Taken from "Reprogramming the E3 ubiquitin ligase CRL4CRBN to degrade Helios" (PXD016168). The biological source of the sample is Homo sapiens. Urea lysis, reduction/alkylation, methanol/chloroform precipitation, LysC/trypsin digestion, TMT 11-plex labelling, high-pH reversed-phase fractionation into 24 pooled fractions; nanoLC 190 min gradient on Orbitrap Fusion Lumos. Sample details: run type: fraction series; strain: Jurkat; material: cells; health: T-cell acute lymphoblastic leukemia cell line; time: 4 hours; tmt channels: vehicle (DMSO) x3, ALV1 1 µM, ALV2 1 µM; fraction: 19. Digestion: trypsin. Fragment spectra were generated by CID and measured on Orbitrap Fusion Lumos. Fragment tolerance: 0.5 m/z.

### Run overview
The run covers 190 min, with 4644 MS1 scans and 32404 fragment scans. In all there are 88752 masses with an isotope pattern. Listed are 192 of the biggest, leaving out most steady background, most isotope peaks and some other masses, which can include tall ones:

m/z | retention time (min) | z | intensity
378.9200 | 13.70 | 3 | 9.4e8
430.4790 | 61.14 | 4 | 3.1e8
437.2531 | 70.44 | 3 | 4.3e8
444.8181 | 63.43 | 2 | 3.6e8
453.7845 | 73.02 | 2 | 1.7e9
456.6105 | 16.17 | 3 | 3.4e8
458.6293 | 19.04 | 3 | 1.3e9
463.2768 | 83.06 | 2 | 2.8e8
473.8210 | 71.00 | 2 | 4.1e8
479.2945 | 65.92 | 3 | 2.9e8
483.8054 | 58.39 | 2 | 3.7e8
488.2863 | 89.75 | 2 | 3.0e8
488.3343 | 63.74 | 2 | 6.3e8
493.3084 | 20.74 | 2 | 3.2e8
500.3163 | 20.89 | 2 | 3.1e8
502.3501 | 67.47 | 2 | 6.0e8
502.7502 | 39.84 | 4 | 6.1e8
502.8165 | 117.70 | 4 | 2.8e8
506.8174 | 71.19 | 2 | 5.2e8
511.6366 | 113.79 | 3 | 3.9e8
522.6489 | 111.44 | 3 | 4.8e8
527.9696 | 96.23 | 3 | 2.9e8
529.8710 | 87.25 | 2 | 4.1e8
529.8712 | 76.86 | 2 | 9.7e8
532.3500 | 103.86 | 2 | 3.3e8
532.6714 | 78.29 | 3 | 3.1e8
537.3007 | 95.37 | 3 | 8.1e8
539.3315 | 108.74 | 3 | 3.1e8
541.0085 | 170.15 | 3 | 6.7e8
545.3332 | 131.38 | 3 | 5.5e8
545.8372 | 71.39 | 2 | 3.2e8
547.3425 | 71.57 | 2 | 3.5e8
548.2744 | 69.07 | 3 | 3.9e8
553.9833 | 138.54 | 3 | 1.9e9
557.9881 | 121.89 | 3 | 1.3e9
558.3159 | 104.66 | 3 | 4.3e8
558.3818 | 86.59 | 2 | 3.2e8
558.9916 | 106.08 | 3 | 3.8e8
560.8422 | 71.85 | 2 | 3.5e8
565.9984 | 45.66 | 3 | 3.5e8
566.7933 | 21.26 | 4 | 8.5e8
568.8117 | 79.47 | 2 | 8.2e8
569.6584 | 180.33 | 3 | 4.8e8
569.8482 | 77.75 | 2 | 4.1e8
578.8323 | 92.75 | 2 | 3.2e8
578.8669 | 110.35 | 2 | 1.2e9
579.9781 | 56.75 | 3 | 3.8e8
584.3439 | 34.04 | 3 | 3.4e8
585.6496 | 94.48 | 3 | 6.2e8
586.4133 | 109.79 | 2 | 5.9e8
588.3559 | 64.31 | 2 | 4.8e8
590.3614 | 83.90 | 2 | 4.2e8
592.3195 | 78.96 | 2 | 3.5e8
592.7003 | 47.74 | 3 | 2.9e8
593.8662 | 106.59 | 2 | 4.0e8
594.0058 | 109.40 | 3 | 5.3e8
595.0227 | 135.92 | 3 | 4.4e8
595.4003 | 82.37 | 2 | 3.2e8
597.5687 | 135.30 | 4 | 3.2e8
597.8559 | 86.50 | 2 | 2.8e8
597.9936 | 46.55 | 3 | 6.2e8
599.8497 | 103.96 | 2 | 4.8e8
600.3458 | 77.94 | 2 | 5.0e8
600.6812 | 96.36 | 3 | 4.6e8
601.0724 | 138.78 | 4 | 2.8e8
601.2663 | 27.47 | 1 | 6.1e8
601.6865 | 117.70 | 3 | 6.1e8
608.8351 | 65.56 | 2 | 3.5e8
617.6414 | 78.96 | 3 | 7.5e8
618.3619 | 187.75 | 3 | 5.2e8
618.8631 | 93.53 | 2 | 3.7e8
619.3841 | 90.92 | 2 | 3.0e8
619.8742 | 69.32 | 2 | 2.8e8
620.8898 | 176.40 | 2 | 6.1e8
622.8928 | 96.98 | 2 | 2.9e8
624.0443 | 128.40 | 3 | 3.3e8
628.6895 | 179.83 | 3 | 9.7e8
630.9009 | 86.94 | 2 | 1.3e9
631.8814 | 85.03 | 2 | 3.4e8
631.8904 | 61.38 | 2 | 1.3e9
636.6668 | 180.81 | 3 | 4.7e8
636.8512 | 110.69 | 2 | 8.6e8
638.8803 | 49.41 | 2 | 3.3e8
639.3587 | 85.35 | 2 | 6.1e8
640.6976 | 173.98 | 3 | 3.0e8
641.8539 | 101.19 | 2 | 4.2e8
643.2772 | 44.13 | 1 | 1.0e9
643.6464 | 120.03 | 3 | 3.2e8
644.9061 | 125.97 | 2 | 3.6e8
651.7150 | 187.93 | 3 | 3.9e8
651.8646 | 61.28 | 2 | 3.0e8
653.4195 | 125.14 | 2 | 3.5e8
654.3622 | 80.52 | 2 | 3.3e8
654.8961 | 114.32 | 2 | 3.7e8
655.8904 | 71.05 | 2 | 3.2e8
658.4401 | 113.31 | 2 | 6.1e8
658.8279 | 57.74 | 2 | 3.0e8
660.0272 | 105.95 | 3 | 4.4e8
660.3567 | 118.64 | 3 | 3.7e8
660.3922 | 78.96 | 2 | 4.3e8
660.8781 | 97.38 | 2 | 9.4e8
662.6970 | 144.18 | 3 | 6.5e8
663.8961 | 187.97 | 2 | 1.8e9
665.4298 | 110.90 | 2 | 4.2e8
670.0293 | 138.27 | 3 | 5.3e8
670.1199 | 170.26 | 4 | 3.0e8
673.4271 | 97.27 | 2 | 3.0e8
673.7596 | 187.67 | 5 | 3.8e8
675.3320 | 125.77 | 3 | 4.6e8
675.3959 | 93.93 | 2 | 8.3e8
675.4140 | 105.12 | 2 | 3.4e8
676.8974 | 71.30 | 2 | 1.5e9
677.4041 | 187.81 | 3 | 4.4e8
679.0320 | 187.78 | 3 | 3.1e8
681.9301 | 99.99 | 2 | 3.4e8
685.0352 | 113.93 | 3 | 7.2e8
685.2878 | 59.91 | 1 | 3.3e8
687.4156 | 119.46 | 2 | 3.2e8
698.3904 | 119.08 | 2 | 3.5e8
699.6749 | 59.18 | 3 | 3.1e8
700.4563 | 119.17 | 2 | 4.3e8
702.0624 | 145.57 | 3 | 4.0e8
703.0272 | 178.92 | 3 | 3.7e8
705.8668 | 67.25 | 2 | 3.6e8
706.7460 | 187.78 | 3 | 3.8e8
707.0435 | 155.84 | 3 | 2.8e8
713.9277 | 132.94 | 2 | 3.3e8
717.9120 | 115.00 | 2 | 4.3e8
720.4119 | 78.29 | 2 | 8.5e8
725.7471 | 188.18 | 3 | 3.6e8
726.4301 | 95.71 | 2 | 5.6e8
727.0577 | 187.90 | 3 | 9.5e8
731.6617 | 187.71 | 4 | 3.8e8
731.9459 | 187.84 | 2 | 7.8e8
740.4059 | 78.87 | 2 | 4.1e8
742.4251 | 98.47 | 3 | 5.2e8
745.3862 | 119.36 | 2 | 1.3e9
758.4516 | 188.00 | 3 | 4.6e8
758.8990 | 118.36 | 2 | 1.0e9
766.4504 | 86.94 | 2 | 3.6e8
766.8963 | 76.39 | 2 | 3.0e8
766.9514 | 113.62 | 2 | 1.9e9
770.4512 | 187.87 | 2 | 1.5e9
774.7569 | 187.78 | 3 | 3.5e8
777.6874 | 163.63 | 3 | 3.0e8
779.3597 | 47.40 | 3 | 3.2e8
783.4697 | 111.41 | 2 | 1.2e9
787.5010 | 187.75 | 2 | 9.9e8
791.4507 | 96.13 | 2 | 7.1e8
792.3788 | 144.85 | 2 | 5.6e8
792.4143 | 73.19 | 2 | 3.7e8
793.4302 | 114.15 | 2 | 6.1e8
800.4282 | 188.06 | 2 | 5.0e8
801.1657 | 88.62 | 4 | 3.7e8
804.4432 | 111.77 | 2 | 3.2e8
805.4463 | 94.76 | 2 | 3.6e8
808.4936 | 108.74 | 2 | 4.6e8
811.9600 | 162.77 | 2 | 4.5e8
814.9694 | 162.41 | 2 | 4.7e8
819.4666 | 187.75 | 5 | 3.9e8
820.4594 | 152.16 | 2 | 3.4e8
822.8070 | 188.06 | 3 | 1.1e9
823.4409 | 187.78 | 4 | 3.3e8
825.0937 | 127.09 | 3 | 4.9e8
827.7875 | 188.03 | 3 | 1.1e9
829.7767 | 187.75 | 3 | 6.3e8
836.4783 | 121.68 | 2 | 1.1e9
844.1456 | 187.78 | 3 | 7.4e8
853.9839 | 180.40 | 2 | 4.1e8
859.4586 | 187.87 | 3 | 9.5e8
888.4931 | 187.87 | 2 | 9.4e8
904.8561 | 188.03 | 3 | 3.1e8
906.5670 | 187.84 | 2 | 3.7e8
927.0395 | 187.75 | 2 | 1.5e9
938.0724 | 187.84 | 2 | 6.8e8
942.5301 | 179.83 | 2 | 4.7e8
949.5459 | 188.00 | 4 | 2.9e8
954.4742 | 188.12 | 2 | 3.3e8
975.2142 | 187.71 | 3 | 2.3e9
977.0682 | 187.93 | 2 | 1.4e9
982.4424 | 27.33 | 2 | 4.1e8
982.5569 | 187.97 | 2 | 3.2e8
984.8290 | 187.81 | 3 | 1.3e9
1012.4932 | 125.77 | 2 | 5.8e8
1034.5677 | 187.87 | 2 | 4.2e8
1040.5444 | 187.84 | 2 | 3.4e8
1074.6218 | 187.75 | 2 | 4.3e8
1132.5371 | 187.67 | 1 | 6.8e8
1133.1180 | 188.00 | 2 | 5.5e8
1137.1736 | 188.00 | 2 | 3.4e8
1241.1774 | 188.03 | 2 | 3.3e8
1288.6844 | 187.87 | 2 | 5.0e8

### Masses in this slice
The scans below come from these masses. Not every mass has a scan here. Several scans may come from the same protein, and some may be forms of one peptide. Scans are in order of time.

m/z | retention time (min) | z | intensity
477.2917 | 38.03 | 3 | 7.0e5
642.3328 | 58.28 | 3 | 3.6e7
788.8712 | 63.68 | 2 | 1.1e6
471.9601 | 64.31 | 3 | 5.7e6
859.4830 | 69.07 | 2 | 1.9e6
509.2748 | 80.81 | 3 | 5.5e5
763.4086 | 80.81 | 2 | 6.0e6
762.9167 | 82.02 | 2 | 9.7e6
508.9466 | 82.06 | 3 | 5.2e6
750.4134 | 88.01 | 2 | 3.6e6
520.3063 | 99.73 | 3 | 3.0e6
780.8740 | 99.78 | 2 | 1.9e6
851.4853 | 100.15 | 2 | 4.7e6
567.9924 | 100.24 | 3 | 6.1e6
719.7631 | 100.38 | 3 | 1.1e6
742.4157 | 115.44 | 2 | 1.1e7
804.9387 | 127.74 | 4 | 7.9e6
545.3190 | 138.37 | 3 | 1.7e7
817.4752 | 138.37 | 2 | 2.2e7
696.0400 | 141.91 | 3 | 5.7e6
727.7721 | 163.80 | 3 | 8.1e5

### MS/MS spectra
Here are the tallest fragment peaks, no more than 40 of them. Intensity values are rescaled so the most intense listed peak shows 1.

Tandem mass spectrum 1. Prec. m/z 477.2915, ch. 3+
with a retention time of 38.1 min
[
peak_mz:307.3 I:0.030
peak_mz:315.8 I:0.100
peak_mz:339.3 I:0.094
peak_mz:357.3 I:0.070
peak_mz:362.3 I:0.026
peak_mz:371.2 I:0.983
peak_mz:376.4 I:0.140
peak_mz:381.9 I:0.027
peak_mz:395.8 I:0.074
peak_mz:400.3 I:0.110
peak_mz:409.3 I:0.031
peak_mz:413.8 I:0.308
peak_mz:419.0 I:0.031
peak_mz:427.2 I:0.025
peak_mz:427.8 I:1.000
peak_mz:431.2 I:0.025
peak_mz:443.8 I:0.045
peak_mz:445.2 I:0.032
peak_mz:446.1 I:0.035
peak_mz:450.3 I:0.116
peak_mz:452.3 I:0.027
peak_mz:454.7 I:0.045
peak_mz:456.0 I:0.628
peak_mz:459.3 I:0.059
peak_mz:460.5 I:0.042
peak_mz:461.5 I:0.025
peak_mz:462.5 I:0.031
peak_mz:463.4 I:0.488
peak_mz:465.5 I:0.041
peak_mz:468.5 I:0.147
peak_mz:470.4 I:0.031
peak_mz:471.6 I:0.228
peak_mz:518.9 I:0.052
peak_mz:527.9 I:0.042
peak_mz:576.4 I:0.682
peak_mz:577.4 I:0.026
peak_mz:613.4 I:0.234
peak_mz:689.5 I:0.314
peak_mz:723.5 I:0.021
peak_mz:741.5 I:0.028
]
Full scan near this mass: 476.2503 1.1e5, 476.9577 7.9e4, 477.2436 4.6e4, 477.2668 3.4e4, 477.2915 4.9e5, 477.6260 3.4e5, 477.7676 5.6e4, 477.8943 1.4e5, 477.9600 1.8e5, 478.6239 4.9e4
Best hit: [TMT6plex]-VM[Oxidation]HQIISK[TMT6plex]
Match probability: 98%
Peak labels: 371.2 [b4++]; 376.4 [y1]; 400.3 [y5-H2O++]; 409.3 [y5++]; 427.8 [b5++]; 463.4 [y2]; 471.6 [prec-H2O+++]; 527.9 [b7++]; 576.4 [y3]; 577.4 [y3 isotope]; 613.4 [b3]; 689.5 [y4]; 741.5 [b4]

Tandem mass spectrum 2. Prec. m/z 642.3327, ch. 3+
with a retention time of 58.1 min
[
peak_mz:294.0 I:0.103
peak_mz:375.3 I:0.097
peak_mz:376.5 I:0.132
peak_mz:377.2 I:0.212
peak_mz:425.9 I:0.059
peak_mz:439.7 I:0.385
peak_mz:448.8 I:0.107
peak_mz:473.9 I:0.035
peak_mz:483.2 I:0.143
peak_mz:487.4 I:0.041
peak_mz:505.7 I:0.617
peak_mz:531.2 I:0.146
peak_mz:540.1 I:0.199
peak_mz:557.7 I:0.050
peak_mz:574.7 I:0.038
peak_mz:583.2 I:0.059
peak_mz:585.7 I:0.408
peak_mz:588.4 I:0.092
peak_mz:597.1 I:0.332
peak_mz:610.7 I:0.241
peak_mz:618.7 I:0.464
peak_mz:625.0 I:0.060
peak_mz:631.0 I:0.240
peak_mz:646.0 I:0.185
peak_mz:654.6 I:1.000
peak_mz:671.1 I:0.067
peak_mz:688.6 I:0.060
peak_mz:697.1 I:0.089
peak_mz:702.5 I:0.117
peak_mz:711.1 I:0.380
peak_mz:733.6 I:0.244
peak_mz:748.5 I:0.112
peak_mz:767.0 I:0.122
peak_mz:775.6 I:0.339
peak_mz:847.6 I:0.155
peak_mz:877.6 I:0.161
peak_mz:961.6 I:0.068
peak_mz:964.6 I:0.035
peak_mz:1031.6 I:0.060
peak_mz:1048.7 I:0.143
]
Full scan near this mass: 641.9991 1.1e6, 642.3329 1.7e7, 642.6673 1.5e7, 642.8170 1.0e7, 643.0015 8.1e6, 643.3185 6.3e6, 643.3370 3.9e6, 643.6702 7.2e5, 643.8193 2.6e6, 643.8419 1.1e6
Best hit: [TMT6plex]-AFHYESNNDLEK[TMT6plex]
Match probability: 99%
Peak labels: 376.5 [y1]; 473.9 [b6-H2O++]; 483.2 [b6++]; 487.4 [y2-H2O]; 540.1 [b7++]; 597.1 [b8++]; 618.7 [y3]; 654.6 [b9++]; 671.1 [y9++]; 711.1 [b10++]; 733.6 [y4]; 748.5 [b4]; 775.6 [b11++]; 847.6 [y5]; 877.6 [b5]; 961.6 [y6]; 964.6 [b6]; 1031.6 [y7-NH3]; 1048.7 [y7]

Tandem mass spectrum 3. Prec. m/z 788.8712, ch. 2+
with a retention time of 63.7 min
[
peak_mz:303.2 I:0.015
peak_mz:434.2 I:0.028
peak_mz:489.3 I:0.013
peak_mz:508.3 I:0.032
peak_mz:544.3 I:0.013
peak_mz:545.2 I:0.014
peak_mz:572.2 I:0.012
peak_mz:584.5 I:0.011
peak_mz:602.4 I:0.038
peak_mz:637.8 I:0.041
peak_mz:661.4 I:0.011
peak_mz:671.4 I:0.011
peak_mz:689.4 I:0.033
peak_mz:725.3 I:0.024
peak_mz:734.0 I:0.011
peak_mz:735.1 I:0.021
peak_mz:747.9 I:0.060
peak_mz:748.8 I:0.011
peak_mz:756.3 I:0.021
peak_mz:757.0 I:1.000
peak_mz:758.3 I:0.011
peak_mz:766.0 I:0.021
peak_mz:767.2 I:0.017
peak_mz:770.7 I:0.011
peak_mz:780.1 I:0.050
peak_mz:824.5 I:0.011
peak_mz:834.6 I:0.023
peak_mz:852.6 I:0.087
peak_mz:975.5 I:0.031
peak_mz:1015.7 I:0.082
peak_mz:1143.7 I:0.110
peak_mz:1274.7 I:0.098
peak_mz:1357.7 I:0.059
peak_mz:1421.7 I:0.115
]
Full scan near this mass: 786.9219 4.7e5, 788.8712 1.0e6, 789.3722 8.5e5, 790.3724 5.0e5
Best hit: [TMT6plex]-SATISYYQMM[Oxidation]H
Match probability: 99%
Peak labels: 303.2 [y2]; 434.2 [y3]; 544.3 [y4-H2O]; 602.4 [b4]; 671.4 [b5-H2O]; 689.4 [b5]; 725.3 [y5]; 780.1 [prec-H2O++]; 834.6 [b6-H2O]; 852.6 [b6]; 975.5 [y7]; 1015.7 [b7]; 1143.7 [b8]; 1274.7 [b9]; 1421.7 [b10]

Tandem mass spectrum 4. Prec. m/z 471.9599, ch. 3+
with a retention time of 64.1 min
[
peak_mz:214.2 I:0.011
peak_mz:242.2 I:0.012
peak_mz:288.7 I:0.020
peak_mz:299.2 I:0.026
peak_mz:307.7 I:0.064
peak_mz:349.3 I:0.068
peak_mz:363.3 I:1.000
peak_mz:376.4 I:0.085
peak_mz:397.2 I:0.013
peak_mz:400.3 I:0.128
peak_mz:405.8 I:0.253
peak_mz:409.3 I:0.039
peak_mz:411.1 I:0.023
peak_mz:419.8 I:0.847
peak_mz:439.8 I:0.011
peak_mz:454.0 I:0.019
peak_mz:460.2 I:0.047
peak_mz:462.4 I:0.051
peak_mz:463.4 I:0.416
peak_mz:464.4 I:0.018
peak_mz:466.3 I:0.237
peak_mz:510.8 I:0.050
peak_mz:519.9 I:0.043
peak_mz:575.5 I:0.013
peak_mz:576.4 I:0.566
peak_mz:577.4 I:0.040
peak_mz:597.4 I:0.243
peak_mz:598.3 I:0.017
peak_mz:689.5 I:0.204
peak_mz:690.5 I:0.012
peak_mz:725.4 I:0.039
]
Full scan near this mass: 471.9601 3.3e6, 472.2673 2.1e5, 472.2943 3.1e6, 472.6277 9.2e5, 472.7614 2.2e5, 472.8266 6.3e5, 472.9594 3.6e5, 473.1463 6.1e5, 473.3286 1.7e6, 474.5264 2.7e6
Compared with scan 1, the neutral mass is about 15.99 Da lighter. Shared peaks include scan 1's y1, y2, y3, y4 and y5++. Moved by the same mass, divided by the ion's charge: that scan's b3 to 597.4, b4 to 725.4, b4++ to 363.3, b5++ to 419.8, b7++ to 519.9.
Best hit: [TMT6plex]-VMHQIISK[TMT6plex]
Match probability: 99%
Peak labels: 299.2 [b3++]; 363.3 [b4++]; 376.4 [y1]; 400.3 [y5-H2O++]; 409.3 [y5++]; 419.8 [b5++]; 460.2 [b2]; 463.4 [y2]; 464.4 [y2 isotope]; 466.3 [prec-H2O+++]; 510.8 [b7-H2O++]; 519.9 [b7++]; 576.4 [y3]; 577.4 [y3 isotope]; 597.4 [b3]; 598.3 [b3 isotope]; 689.5 [y4]; 690.5 [y4 isotope]; 725.4 [b4]

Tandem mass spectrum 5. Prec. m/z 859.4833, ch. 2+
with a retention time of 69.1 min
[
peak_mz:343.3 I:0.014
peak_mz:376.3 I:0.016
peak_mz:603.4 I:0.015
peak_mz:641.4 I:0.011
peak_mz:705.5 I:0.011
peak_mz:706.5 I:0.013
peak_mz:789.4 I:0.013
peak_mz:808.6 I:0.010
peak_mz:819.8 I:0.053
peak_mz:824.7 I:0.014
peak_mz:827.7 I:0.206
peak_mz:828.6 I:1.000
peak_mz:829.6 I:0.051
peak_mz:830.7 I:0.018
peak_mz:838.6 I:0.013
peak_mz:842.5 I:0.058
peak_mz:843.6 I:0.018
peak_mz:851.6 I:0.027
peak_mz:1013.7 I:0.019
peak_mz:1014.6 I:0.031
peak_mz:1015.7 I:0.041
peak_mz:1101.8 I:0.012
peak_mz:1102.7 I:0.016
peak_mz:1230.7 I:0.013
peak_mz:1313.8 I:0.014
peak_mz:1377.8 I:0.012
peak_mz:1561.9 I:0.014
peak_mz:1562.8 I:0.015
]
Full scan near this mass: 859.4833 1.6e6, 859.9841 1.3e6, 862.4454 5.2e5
Best hit: [TMT6plex]-IM[Oxidation]QSPSPENLK[TMT6plex]
Match probability: 90%
Peak labels: 343.3 [b1]; 376.3 [y1]; 603.4 [y3]; 705.5 [b4]

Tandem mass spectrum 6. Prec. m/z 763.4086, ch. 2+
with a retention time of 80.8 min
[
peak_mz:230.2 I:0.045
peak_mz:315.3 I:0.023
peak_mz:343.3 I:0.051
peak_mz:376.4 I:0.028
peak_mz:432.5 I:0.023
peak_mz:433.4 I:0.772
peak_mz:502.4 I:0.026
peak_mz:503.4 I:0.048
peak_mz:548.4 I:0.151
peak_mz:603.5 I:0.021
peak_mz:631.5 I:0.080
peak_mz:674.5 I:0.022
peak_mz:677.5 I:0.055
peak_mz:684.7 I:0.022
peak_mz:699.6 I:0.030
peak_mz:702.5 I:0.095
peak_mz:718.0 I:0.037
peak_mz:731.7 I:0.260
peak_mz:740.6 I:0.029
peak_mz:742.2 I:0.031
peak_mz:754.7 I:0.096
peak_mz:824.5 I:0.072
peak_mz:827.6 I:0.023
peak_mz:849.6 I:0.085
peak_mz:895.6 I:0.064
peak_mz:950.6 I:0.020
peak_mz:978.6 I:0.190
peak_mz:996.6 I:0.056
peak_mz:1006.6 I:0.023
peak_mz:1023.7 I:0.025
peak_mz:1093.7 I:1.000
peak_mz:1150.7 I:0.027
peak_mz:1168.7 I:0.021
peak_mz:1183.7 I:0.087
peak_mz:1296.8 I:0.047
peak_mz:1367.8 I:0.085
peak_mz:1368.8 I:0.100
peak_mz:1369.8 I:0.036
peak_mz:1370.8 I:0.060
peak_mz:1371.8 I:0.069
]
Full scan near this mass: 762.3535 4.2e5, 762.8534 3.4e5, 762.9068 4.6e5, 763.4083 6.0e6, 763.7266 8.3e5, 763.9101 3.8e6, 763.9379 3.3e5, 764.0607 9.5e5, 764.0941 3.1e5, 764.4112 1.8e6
Best hit: [TMT6plex]-LC[Carbamidomethyl]QAFEN[Deamidated]GK[TMT6plex]
Match probability: 99%
Peak labels: 315.3 [a1]; 343.3 [b1]; 376.4 [y1]; 433.4 [y2]; 503.4 [b2]; 548.4 [y3]; 603.5 [a3]; 631.5 [b3]; 674.5 [a4]; 677.5 [y4]; 702.5 [b4]; 754.7 [prec-H2O++]; 824.5 [y5]; 849.6 [b5]; 895.6 [y6]; 950.6 [a6]; 978.6 [b6]; 1006.6 [y7-NH3]; 1023.7 [y7]; 1093.7 [b7]; 1150.7 [b8]; 1183.7 [y8]

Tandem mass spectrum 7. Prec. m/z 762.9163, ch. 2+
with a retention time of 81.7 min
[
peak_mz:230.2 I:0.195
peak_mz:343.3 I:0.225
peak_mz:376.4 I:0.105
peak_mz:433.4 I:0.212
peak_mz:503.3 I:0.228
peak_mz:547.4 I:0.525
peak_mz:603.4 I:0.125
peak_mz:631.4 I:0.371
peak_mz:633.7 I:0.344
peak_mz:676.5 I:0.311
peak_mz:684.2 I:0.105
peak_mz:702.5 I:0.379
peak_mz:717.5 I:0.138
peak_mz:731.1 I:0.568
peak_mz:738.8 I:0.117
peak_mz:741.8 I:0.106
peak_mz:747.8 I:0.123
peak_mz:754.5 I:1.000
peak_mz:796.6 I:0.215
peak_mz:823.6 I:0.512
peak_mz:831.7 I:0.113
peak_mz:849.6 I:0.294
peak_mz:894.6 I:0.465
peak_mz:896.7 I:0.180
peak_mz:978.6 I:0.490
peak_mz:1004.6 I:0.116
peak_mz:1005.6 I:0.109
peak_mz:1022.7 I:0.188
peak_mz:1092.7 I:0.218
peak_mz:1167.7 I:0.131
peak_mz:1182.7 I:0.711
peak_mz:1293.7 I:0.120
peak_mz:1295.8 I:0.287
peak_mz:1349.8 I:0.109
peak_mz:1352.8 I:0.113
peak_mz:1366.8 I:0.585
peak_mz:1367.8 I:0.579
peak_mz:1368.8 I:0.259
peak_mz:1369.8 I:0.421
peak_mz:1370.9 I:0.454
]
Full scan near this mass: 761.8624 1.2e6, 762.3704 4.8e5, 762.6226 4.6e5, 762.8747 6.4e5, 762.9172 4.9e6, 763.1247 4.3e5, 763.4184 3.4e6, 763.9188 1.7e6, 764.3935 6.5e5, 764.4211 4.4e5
Compared with scan 6, the neutral mass is about 0.98 Da lighter. Recurring here: scan 6's b1, b2, b3, b4, b5, b6, y1 and y2.
Best hit: [TMT6plex]-LC[Carbamidomethyl]QAFENGK[TMT6plex]
Match probability: 99%
Peak labels: 343.3 [b1]; 376.4 [y1]; 433.4 [y2]; 503.3 [b2]; 547.4 [y3]; 603.4 [a3]; 631.4 [b3]; 676.5 [y4]; 702.5 [b4]; 823.6 [y5]; 831.7 [b5-H2O]; 849.6 [b5]; 894.6 [y6]; 978.6 [b6]; 1004.6 [y7-H2O]; 1022.7 [y7]; 1092.7 [b7]; 1182.7 [y8]

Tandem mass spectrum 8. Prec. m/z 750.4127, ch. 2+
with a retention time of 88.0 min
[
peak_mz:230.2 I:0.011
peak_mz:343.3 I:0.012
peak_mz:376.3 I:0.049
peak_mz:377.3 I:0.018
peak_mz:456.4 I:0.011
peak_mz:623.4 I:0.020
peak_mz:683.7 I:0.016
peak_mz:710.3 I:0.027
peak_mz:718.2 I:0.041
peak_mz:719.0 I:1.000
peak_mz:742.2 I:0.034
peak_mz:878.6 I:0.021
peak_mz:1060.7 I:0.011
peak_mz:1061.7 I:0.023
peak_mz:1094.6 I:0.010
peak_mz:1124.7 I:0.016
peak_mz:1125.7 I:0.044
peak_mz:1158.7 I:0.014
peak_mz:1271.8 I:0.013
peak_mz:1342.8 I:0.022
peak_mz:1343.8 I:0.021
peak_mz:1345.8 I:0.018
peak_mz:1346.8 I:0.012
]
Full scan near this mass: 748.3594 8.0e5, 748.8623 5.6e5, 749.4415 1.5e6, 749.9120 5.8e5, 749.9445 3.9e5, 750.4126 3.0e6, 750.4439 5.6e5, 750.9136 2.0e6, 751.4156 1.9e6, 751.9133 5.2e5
Best hit: [TMT6plex]-LLM[Oxidation]NYEDK[TMT6plex]
Match probability: 90%
Peak labels: 343.3 [b1]; 376.3 [y1]; 377.3 [y1 isotope]; 456.4 [b2]; 1124.7 [b7]

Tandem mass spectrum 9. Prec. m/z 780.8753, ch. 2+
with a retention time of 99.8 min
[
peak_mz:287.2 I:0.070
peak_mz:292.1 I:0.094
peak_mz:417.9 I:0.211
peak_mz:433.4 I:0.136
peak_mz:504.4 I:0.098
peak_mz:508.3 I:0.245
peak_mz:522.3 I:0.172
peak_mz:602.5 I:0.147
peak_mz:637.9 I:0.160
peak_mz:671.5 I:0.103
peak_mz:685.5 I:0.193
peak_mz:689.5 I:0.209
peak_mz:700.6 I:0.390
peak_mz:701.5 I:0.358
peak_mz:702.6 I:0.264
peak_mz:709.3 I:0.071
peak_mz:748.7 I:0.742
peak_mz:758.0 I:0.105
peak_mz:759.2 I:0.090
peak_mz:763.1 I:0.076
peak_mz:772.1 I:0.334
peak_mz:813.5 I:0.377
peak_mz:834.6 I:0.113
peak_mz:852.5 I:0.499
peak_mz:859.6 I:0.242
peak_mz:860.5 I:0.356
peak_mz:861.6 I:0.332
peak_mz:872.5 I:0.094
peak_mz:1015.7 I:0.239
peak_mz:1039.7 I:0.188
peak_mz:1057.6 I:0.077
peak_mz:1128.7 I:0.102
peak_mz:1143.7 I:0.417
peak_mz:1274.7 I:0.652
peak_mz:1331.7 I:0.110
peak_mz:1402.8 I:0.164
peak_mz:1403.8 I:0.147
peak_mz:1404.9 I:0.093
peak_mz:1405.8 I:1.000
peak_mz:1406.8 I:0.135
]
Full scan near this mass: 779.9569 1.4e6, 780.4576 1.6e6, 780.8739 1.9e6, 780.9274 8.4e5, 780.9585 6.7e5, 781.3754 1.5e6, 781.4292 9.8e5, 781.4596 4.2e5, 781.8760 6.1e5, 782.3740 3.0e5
Relative to scan 3, the neutral mass is about 15.99 Da lighter. Shared peaks include scan 3's b4, b5, b6, b7, b8 and b9. Moved by the same mass: scan 3's b10 to 1405.8, y2 to 287.2, y5 to 709.3.
Best hit: [TMT6plex]-SATISYYQMMH
Match probability: 99%
Peak labels: 287.2 [y2]; 602.5 [b4]; 671.5 [b5-H2O]; 689.5 [b5]; 709.3 [y5]; 772.1 [prec-H2O++]; 834.6 [b6-H2O]; 852.5 [b6]; 872.5 [y6]; 1015.7 [b7]; 1143.7 [b8]; 1274.7 [b9]; 1405.8 [b10]; 1406.8 [b10 isotope]

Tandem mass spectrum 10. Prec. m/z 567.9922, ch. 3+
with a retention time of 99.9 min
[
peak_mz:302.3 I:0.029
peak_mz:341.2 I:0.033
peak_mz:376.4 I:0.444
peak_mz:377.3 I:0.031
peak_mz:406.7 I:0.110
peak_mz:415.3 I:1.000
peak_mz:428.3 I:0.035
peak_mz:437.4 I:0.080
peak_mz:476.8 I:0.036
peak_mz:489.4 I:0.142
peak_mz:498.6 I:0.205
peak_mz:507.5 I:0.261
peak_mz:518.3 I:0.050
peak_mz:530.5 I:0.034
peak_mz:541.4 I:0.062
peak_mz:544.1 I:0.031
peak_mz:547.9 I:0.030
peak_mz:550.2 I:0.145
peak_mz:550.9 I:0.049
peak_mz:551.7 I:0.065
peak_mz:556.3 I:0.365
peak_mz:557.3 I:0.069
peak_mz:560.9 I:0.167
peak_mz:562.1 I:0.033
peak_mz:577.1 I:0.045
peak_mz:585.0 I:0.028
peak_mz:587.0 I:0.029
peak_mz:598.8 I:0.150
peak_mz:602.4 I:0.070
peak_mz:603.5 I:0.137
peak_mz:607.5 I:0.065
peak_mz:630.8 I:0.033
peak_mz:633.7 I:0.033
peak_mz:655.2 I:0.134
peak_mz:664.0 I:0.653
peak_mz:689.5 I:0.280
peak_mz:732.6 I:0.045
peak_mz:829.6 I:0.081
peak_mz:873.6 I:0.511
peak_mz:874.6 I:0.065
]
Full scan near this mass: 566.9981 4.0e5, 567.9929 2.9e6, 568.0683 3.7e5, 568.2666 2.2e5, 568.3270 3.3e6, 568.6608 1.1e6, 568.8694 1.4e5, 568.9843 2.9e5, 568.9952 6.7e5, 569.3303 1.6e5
Compared with scan 5, this peptide measures about 16.00 Da lighter. Recurring here: that scan's y1 and y3. Moved by the same mass: scan 5's b4 to 689.5.
Best hit: [TMT6plex]-IMQSPSPENLK[TMT6plex]
Match probability: 99%
Peak labels: 376.4 [y1]; 377.3 [y1 isotope]; 415.3 [y5++]; 428.3 [b6-H2O++]; 437.4 [b6++]; 476.8 [b7-H2O++]; 489.4 [y2]; 498.6 [y7-H2O++]; 507.5 [y7++]; 602.4 [b3]; 603.5 [y3]; 607.5 [b9++]; 655.2 [b10-H2O++]; 664.0 [b10++]; 689.5 [b4]; 732.6 [y4]; 829.6 [y5]; 873.6 [b6]; 874.6 [b6 isotope]

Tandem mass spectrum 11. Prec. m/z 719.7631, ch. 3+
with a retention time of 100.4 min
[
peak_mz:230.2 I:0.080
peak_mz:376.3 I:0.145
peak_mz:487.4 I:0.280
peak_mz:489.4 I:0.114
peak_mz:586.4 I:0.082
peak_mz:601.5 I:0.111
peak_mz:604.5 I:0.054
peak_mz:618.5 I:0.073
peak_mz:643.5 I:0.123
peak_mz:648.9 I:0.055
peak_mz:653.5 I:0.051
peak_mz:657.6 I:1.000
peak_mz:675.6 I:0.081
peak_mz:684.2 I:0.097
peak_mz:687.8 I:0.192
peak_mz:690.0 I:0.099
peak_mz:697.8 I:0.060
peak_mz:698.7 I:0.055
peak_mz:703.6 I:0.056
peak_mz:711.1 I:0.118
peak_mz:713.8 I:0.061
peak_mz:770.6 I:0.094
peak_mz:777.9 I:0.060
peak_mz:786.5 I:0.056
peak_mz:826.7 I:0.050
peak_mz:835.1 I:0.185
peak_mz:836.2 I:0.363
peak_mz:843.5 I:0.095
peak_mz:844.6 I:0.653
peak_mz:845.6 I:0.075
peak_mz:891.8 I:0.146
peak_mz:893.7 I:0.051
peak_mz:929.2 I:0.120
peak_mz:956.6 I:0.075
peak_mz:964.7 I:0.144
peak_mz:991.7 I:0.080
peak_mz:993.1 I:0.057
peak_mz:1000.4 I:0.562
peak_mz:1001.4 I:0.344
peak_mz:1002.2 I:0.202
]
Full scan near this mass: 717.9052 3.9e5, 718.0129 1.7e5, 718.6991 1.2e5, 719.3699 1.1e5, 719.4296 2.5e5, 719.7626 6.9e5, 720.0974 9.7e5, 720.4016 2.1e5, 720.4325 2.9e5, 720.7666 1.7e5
Best hit: [TMT6plex]-AADVEQLK[TMT6plex]PEEIK[TMT6plex]
Match probability: 99%
Peak labels: 376.3 [y1]; 487.4 [b3]; 489.4 [y2]; 586.4 [b4]; 601.5 [y6++]; 618.5 [y3]; 657.6 [b8++]; 770.6 [b10++]; 786.5 [y9++]; 835.1 [b11++]; 836.2 [y10++]; 843.5 [b6]; 844.6 [y5]; 845.6 [y5 isotope]; 891.8 [b12++]; 893.7 [y11++]; 929.2 [y12++]; 956.6 [b7]

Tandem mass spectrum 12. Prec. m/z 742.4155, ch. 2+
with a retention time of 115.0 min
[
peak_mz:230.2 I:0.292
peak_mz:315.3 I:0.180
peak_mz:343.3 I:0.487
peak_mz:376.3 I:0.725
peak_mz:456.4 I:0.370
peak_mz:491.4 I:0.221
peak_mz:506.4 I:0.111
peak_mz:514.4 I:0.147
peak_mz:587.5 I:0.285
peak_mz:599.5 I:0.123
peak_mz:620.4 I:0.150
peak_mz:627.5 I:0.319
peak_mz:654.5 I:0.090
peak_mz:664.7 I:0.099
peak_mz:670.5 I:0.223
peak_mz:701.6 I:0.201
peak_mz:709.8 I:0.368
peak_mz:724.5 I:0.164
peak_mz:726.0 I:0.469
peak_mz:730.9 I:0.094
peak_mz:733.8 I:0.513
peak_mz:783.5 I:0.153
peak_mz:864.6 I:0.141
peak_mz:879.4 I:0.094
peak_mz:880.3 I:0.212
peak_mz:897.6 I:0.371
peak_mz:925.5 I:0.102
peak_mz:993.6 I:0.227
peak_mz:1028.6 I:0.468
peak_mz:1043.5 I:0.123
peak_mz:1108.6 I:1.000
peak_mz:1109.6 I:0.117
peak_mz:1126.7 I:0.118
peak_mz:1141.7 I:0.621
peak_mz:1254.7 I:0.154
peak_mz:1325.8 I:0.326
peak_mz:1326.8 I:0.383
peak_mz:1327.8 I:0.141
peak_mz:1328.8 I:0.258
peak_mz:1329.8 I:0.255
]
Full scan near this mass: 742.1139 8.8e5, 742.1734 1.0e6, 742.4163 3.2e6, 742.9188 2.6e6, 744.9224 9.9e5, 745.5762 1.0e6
Compared with scan 8, this peptide measures about 15.99 Da lighter. Recurring here: that scan's b1, b2 and y1. Shifted by that mass: scan 8's b7 to 1108.6.
Best hit: [TMT6plex]-LLMNYEDK[TMT6plex]
Match probability: 99%
Peak labels: 315.3 [a1]; 343.3 [b1]; 376.3 [y1]; 456.4 [b2]; 491.4 [y2]; 587.5 [b3]; 620.4 [y3]; 701.6 [b4]; 733.8 [prec-H2O++]; 783.5 [y4]; 864.6 [b5]; 897.6 [y5]; 993.6 [b6]; 1028.6 [y6]; 1108.6 [b7]; 1109.6 [b7 isotope]; 1141.7 [y7]

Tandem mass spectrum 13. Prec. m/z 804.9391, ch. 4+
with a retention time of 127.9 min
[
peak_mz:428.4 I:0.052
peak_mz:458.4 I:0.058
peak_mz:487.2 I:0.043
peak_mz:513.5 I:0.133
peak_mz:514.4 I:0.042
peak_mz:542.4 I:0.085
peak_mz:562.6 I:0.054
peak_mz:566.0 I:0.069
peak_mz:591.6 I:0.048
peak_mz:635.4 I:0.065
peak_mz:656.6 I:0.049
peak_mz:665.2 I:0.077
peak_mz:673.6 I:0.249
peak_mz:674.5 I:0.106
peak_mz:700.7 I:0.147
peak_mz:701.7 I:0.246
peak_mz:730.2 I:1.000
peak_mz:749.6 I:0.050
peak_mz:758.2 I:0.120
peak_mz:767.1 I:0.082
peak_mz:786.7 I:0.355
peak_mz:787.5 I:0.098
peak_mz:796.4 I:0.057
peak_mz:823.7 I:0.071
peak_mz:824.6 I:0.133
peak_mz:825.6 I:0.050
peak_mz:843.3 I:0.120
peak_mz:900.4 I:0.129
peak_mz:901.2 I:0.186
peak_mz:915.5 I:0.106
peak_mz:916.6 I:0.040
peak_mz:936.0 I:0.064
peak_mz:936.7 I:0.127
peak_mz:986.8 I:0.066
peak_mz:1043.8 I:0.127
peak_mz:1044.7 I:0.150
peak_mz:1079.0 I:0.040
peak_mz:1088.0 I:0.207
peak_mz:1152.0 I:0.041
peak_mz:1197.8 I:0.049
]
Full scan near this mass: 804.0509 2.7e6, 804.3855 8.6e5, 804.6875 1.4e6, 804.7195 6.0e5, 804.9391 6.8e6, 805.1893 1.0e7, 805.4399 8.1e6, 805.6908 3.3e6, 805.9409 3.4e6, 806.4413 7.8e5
Best hit: [TMT6plex]-VVNMNQQSDTADLLGGYK[TMT6plex]PVDHK[TMT6plex]
Match probability: 99%
Peak labels: 428.4 [b2]; 513.5 [y2]; 542.4 [b3]; 591.6 [y6++]; 673.6 [b4]; 674.5 [b4 isotope]; 700.7 [b11-H2O++]; 701.7 [y8++]; 730.2 [y9++]; 758.2 [b12-H2O++]; 767.1 [b12++]; 786.7 [y10++]; 823.7 [b13++]; 824.6 [y5]; 825.6 [y5 isotope]; 843.3 [y11++]; 900.4 [y12++]; 915.5 [b6]; 916.6 [b6 isotope]; 936.0 [y13++]; 986.8 [y14++]; 1043.8 [b7]; 1088.0 [y16++]; 1152.0 [y17++]

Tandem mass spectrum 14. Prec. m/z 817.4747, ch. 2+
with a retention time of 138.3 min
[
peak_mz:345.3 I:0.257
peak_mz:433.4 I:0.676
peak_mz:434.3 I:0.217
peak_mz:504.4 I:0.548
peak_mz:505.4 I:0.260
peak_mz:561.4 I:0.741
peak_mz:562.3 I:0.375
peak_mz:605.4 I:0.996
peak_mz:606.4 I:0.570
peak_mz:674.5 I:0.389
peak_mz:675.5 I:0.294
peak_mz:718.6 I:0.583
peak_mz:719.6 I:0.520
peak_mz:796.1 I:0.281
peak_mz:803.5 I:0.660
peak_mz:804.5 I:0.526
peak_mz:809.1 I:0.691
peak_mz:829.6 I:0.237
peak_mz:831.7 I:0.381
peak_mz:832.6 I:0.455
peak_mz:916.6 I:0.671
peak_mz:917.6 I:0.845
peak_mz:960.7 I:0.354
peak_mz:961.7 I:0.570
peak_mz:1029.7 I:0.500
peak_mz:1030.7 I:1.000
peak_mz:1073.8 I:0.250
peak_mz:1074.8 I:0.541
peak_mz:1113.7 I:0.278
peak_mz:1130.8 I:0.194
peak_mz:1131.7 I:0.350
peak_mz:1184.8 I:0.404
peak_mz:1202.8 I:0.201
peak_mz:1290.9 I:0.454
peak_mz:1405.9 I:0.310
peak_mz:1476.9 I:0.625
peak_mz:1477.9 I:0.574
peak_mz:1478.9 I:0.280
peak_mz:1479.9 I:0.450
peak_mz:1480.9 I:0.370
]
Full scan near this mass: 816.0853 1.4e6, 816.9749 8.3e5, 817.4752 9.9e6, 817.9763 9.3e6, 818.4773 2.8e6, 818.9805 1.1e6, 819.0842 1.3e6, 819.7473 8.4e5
Best hit: [TMT6plex]-DSEIELLTAGK[TMT6plex]
Match probability: 99%
Peak labels: 345.3 [b1]; 433.4 [y2]; 434.3 [y2 isotope]; 504.4 [y3]; 561.4 [b3]; 605.4 [y4]; 674.5 [b4]; 718.6 [y5]; 803.5 [b5]; 831.7 [y6]; 916.6 [b6]; 960.7 [y7]; 1029.7 [b7]; 1073.8 [y8]; 1113.7 [b8-NH3]; 1130.8 [b8]; 1202.8 [y9]

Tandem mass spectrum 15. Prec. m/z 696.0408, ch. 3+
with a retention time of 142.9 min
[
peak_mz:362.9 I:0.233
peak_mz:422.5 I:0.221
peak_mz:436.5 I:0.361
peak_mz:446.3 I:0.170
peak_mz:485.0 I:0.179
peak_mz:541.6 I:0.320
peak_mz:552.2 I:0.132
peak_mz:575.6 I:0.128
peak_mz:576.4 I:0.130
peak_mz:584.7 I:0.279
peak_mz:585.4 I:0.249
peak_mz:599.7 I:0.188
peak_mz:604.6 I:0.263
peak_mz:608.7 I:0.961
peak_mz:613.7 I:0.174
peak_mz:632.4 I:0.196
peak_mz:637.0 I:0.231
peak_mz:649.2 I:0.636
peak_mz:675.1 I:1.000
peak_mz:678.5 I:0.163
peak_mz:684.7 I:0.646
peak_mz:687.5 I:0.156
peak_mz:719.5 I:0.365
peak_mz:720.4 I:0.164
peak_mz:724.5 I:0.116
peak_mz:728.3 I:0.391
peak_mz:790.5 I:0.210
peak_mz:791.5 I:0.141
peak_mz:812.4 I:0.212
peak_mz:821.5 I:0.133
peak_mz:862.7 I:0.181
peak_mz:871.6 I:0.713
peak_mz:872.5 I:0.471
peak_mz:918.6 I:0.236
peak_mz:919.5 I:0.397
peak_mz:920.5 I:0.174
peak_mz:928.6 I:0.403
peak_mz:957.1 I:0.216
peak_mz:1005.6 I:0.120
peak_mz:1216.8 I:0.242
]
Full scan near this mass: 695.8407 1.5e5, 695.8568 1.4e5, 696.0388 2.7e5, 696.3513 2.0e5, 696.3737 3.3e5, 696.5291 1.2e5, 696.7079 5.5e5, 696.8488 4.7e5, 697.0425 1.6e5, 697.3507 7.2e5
Best hit: [TMT6plex]-HASAAGFPLSGAASWTLGR
Match probability: 99%
Peak labels: 362.9 [b6++]; 436.5 [b7++]; 446.3 [y4]; 485.0 [b8++]; 541.6 [b9++]; 604.6 [b11-H2O++]; 608.7 [y12++]; 613.7 [b11++]; 632.4 [y5]; 649.2 [b12++]; 684.7 [b13++]; 719.5 [y6]; 720.4 [y6 isotope]; 724.5 [b6]; 728.3 [b14++]; 790.5 [y7]; 862.7 [b16-H2O++]; 871.6 [b16++ or b7]; 918.6 [y9]; 1005.6 [y10]

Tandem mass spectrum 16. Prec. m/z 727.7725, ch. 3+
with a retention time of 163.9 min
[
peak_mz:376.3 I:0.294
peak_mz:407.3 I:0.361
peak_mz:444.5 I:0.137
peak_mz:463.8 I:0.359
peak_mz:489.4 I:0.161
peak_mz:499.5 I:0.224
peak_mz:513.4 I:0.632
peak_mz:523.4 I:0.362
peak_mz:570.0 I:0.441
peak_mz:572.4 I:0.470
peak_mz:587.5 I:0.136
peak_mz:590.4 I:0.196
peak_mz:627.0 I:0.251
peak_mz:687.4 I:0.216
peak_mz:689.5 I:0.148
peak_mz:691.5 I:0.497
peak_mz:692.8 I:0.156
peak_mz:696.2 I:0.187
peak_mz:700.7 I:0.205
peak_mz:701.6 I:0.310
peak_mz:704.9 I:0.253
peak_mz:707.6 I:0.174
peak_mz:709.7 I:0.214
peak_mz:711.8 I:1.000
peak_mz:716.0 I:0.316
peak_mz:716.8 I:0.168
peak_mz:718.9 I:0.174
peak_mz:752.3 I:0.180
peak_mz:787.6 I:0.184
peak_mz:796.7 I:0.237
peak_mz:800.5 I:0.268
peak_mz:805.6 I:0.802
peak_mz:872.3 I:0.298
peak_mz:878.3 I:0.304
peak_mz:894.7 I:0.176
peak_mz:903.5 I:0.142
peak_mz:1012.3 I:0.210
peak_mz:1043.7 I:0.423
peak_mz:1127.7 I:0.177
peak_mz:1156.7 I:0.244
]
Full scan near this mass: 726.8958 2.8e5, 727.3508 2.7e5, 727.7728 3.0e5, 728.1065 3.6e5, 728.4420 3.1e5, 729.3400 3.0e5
Best hit: [TMT6plex]-K[TMT6plex]PEIVINELDLQVGR
Match probability: 99%
Peak labels: 407.3 [b3++]; 463.8 [b4++]; 513.4 [b5++ or y9-H2O++]; 570.0 [b6++ or y10-H2O++]; 572.4 [y5]; 587.5 [b1]; 627.0 [b7++]; 687.4 [y6]; 691.5 [b8++]; 796.7 [b10-H2O++]; 800.5 [y7]; 805.6 [b10++]; 1043.7 [y9]; 1156.7 [y10]

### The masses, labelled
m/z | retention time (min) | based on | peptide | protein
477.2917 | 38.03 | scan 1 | [TMT6plex]-VM[Oxidation]HQIISK[TMT6plex] | ARHGAP45
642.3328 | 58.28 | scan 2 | [TMT6plex]-AFHYESNNDLEK[TMT6plex] | ARHGAP45
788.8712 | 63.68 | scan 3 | [TMT6plex]-SATISYYQMM[Oxidation]H | ARHGAP45
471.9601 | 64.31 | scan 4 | [TMT6plex]-VMHQIISK[TMT6plex] | ARHGAP45
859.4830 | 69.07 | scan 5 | [TMT6plex]-IM[Oxidation]QSPSPENLK[TMT6plex] | MDN1
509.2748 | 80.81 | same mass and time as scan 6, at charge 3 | [TMT6plex]-LC[Carbamidomethyl]QAFEN[Deamidated]GK[TMT6plex] | ARHGAP45
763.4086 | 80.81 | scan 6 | [TMT6plex]-LC[Carbamidomethyl]QAFEN[Deamidated]GK[TMT6plex] | ARHGAP45
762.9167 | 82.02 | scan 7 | [TMT6plex]-LC[Carbamidomethyl]QAFENGK[TMT6plex] | ARHGAP45
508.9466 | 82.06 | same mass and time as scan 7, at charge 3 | [TMT6plex]-LC[Carbamidomethyl]QAFENGK[TMT6plex] | ARHGAP45
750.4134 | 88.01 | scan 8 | [TMT6plex]-LLM[Oxidation]NYEDK[TMT6plex] | MDN1
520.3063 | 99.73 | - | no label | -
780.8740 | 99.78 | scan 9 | [TMT6plex]-SATISYYQMMH | ARHGAP45
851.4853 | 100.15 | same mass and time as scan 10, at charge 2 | [TMT6plex]-IMQSPSPENLK[TMT6plex] | MDN1
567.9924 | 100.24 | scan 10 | [TMT6plex]-IMQSPSPENLK[TMT6plex] | MDN1
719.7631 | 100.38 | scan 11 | [TMT6plex]-AADVEQLK[TMT6plex]PEEIK[TMT6plex] | MDN1
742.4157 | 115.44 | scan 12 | [TMT6plex]-LLMNYEDK[TMT6plex] | MDN1
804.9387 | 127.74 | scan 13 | [TMT6plex]-VVNMNQQSDTADLLGGYK[TMT6plex]PVDHK[TMT6plex] | MDN1
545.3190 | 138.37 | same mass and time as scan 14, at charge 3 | [TMT6plex]-DSEIELLTAGK[TMT6plex] | MDN1
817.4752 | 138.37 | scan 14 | [TMT6plex]-DSEIELLTAGK[TMT6plex] | MDN1
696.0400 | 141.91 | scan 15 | [TMT6plex]-HASAAGFPLSGAASWTLGR | ARHGAP45
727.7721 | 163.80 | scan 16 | [TMT6plex]-K[TMT6plex]PEIVINELDLQVGR | MDN1

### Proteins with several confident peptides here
- Scans 1, 2, 3, 4, 6, 7, 9 and 15: 5 peptides of Rho GTPase-activating protein 45 (ARHGAP45, Q92619). These scans cover residues 71-89, 160-167, 189-200, 504-514 and 808-816 of its 1136 residues.
- Scans 5, 8, 10, 11, 12, 13, 14 and 16: 6 peptides of Midasin (MDN1, Q9NU22). These scans cover residues 616-630, 700-722, 1503-1513, 2489-2499, 2762-2769 and 5201-5213 of its 5596 residues.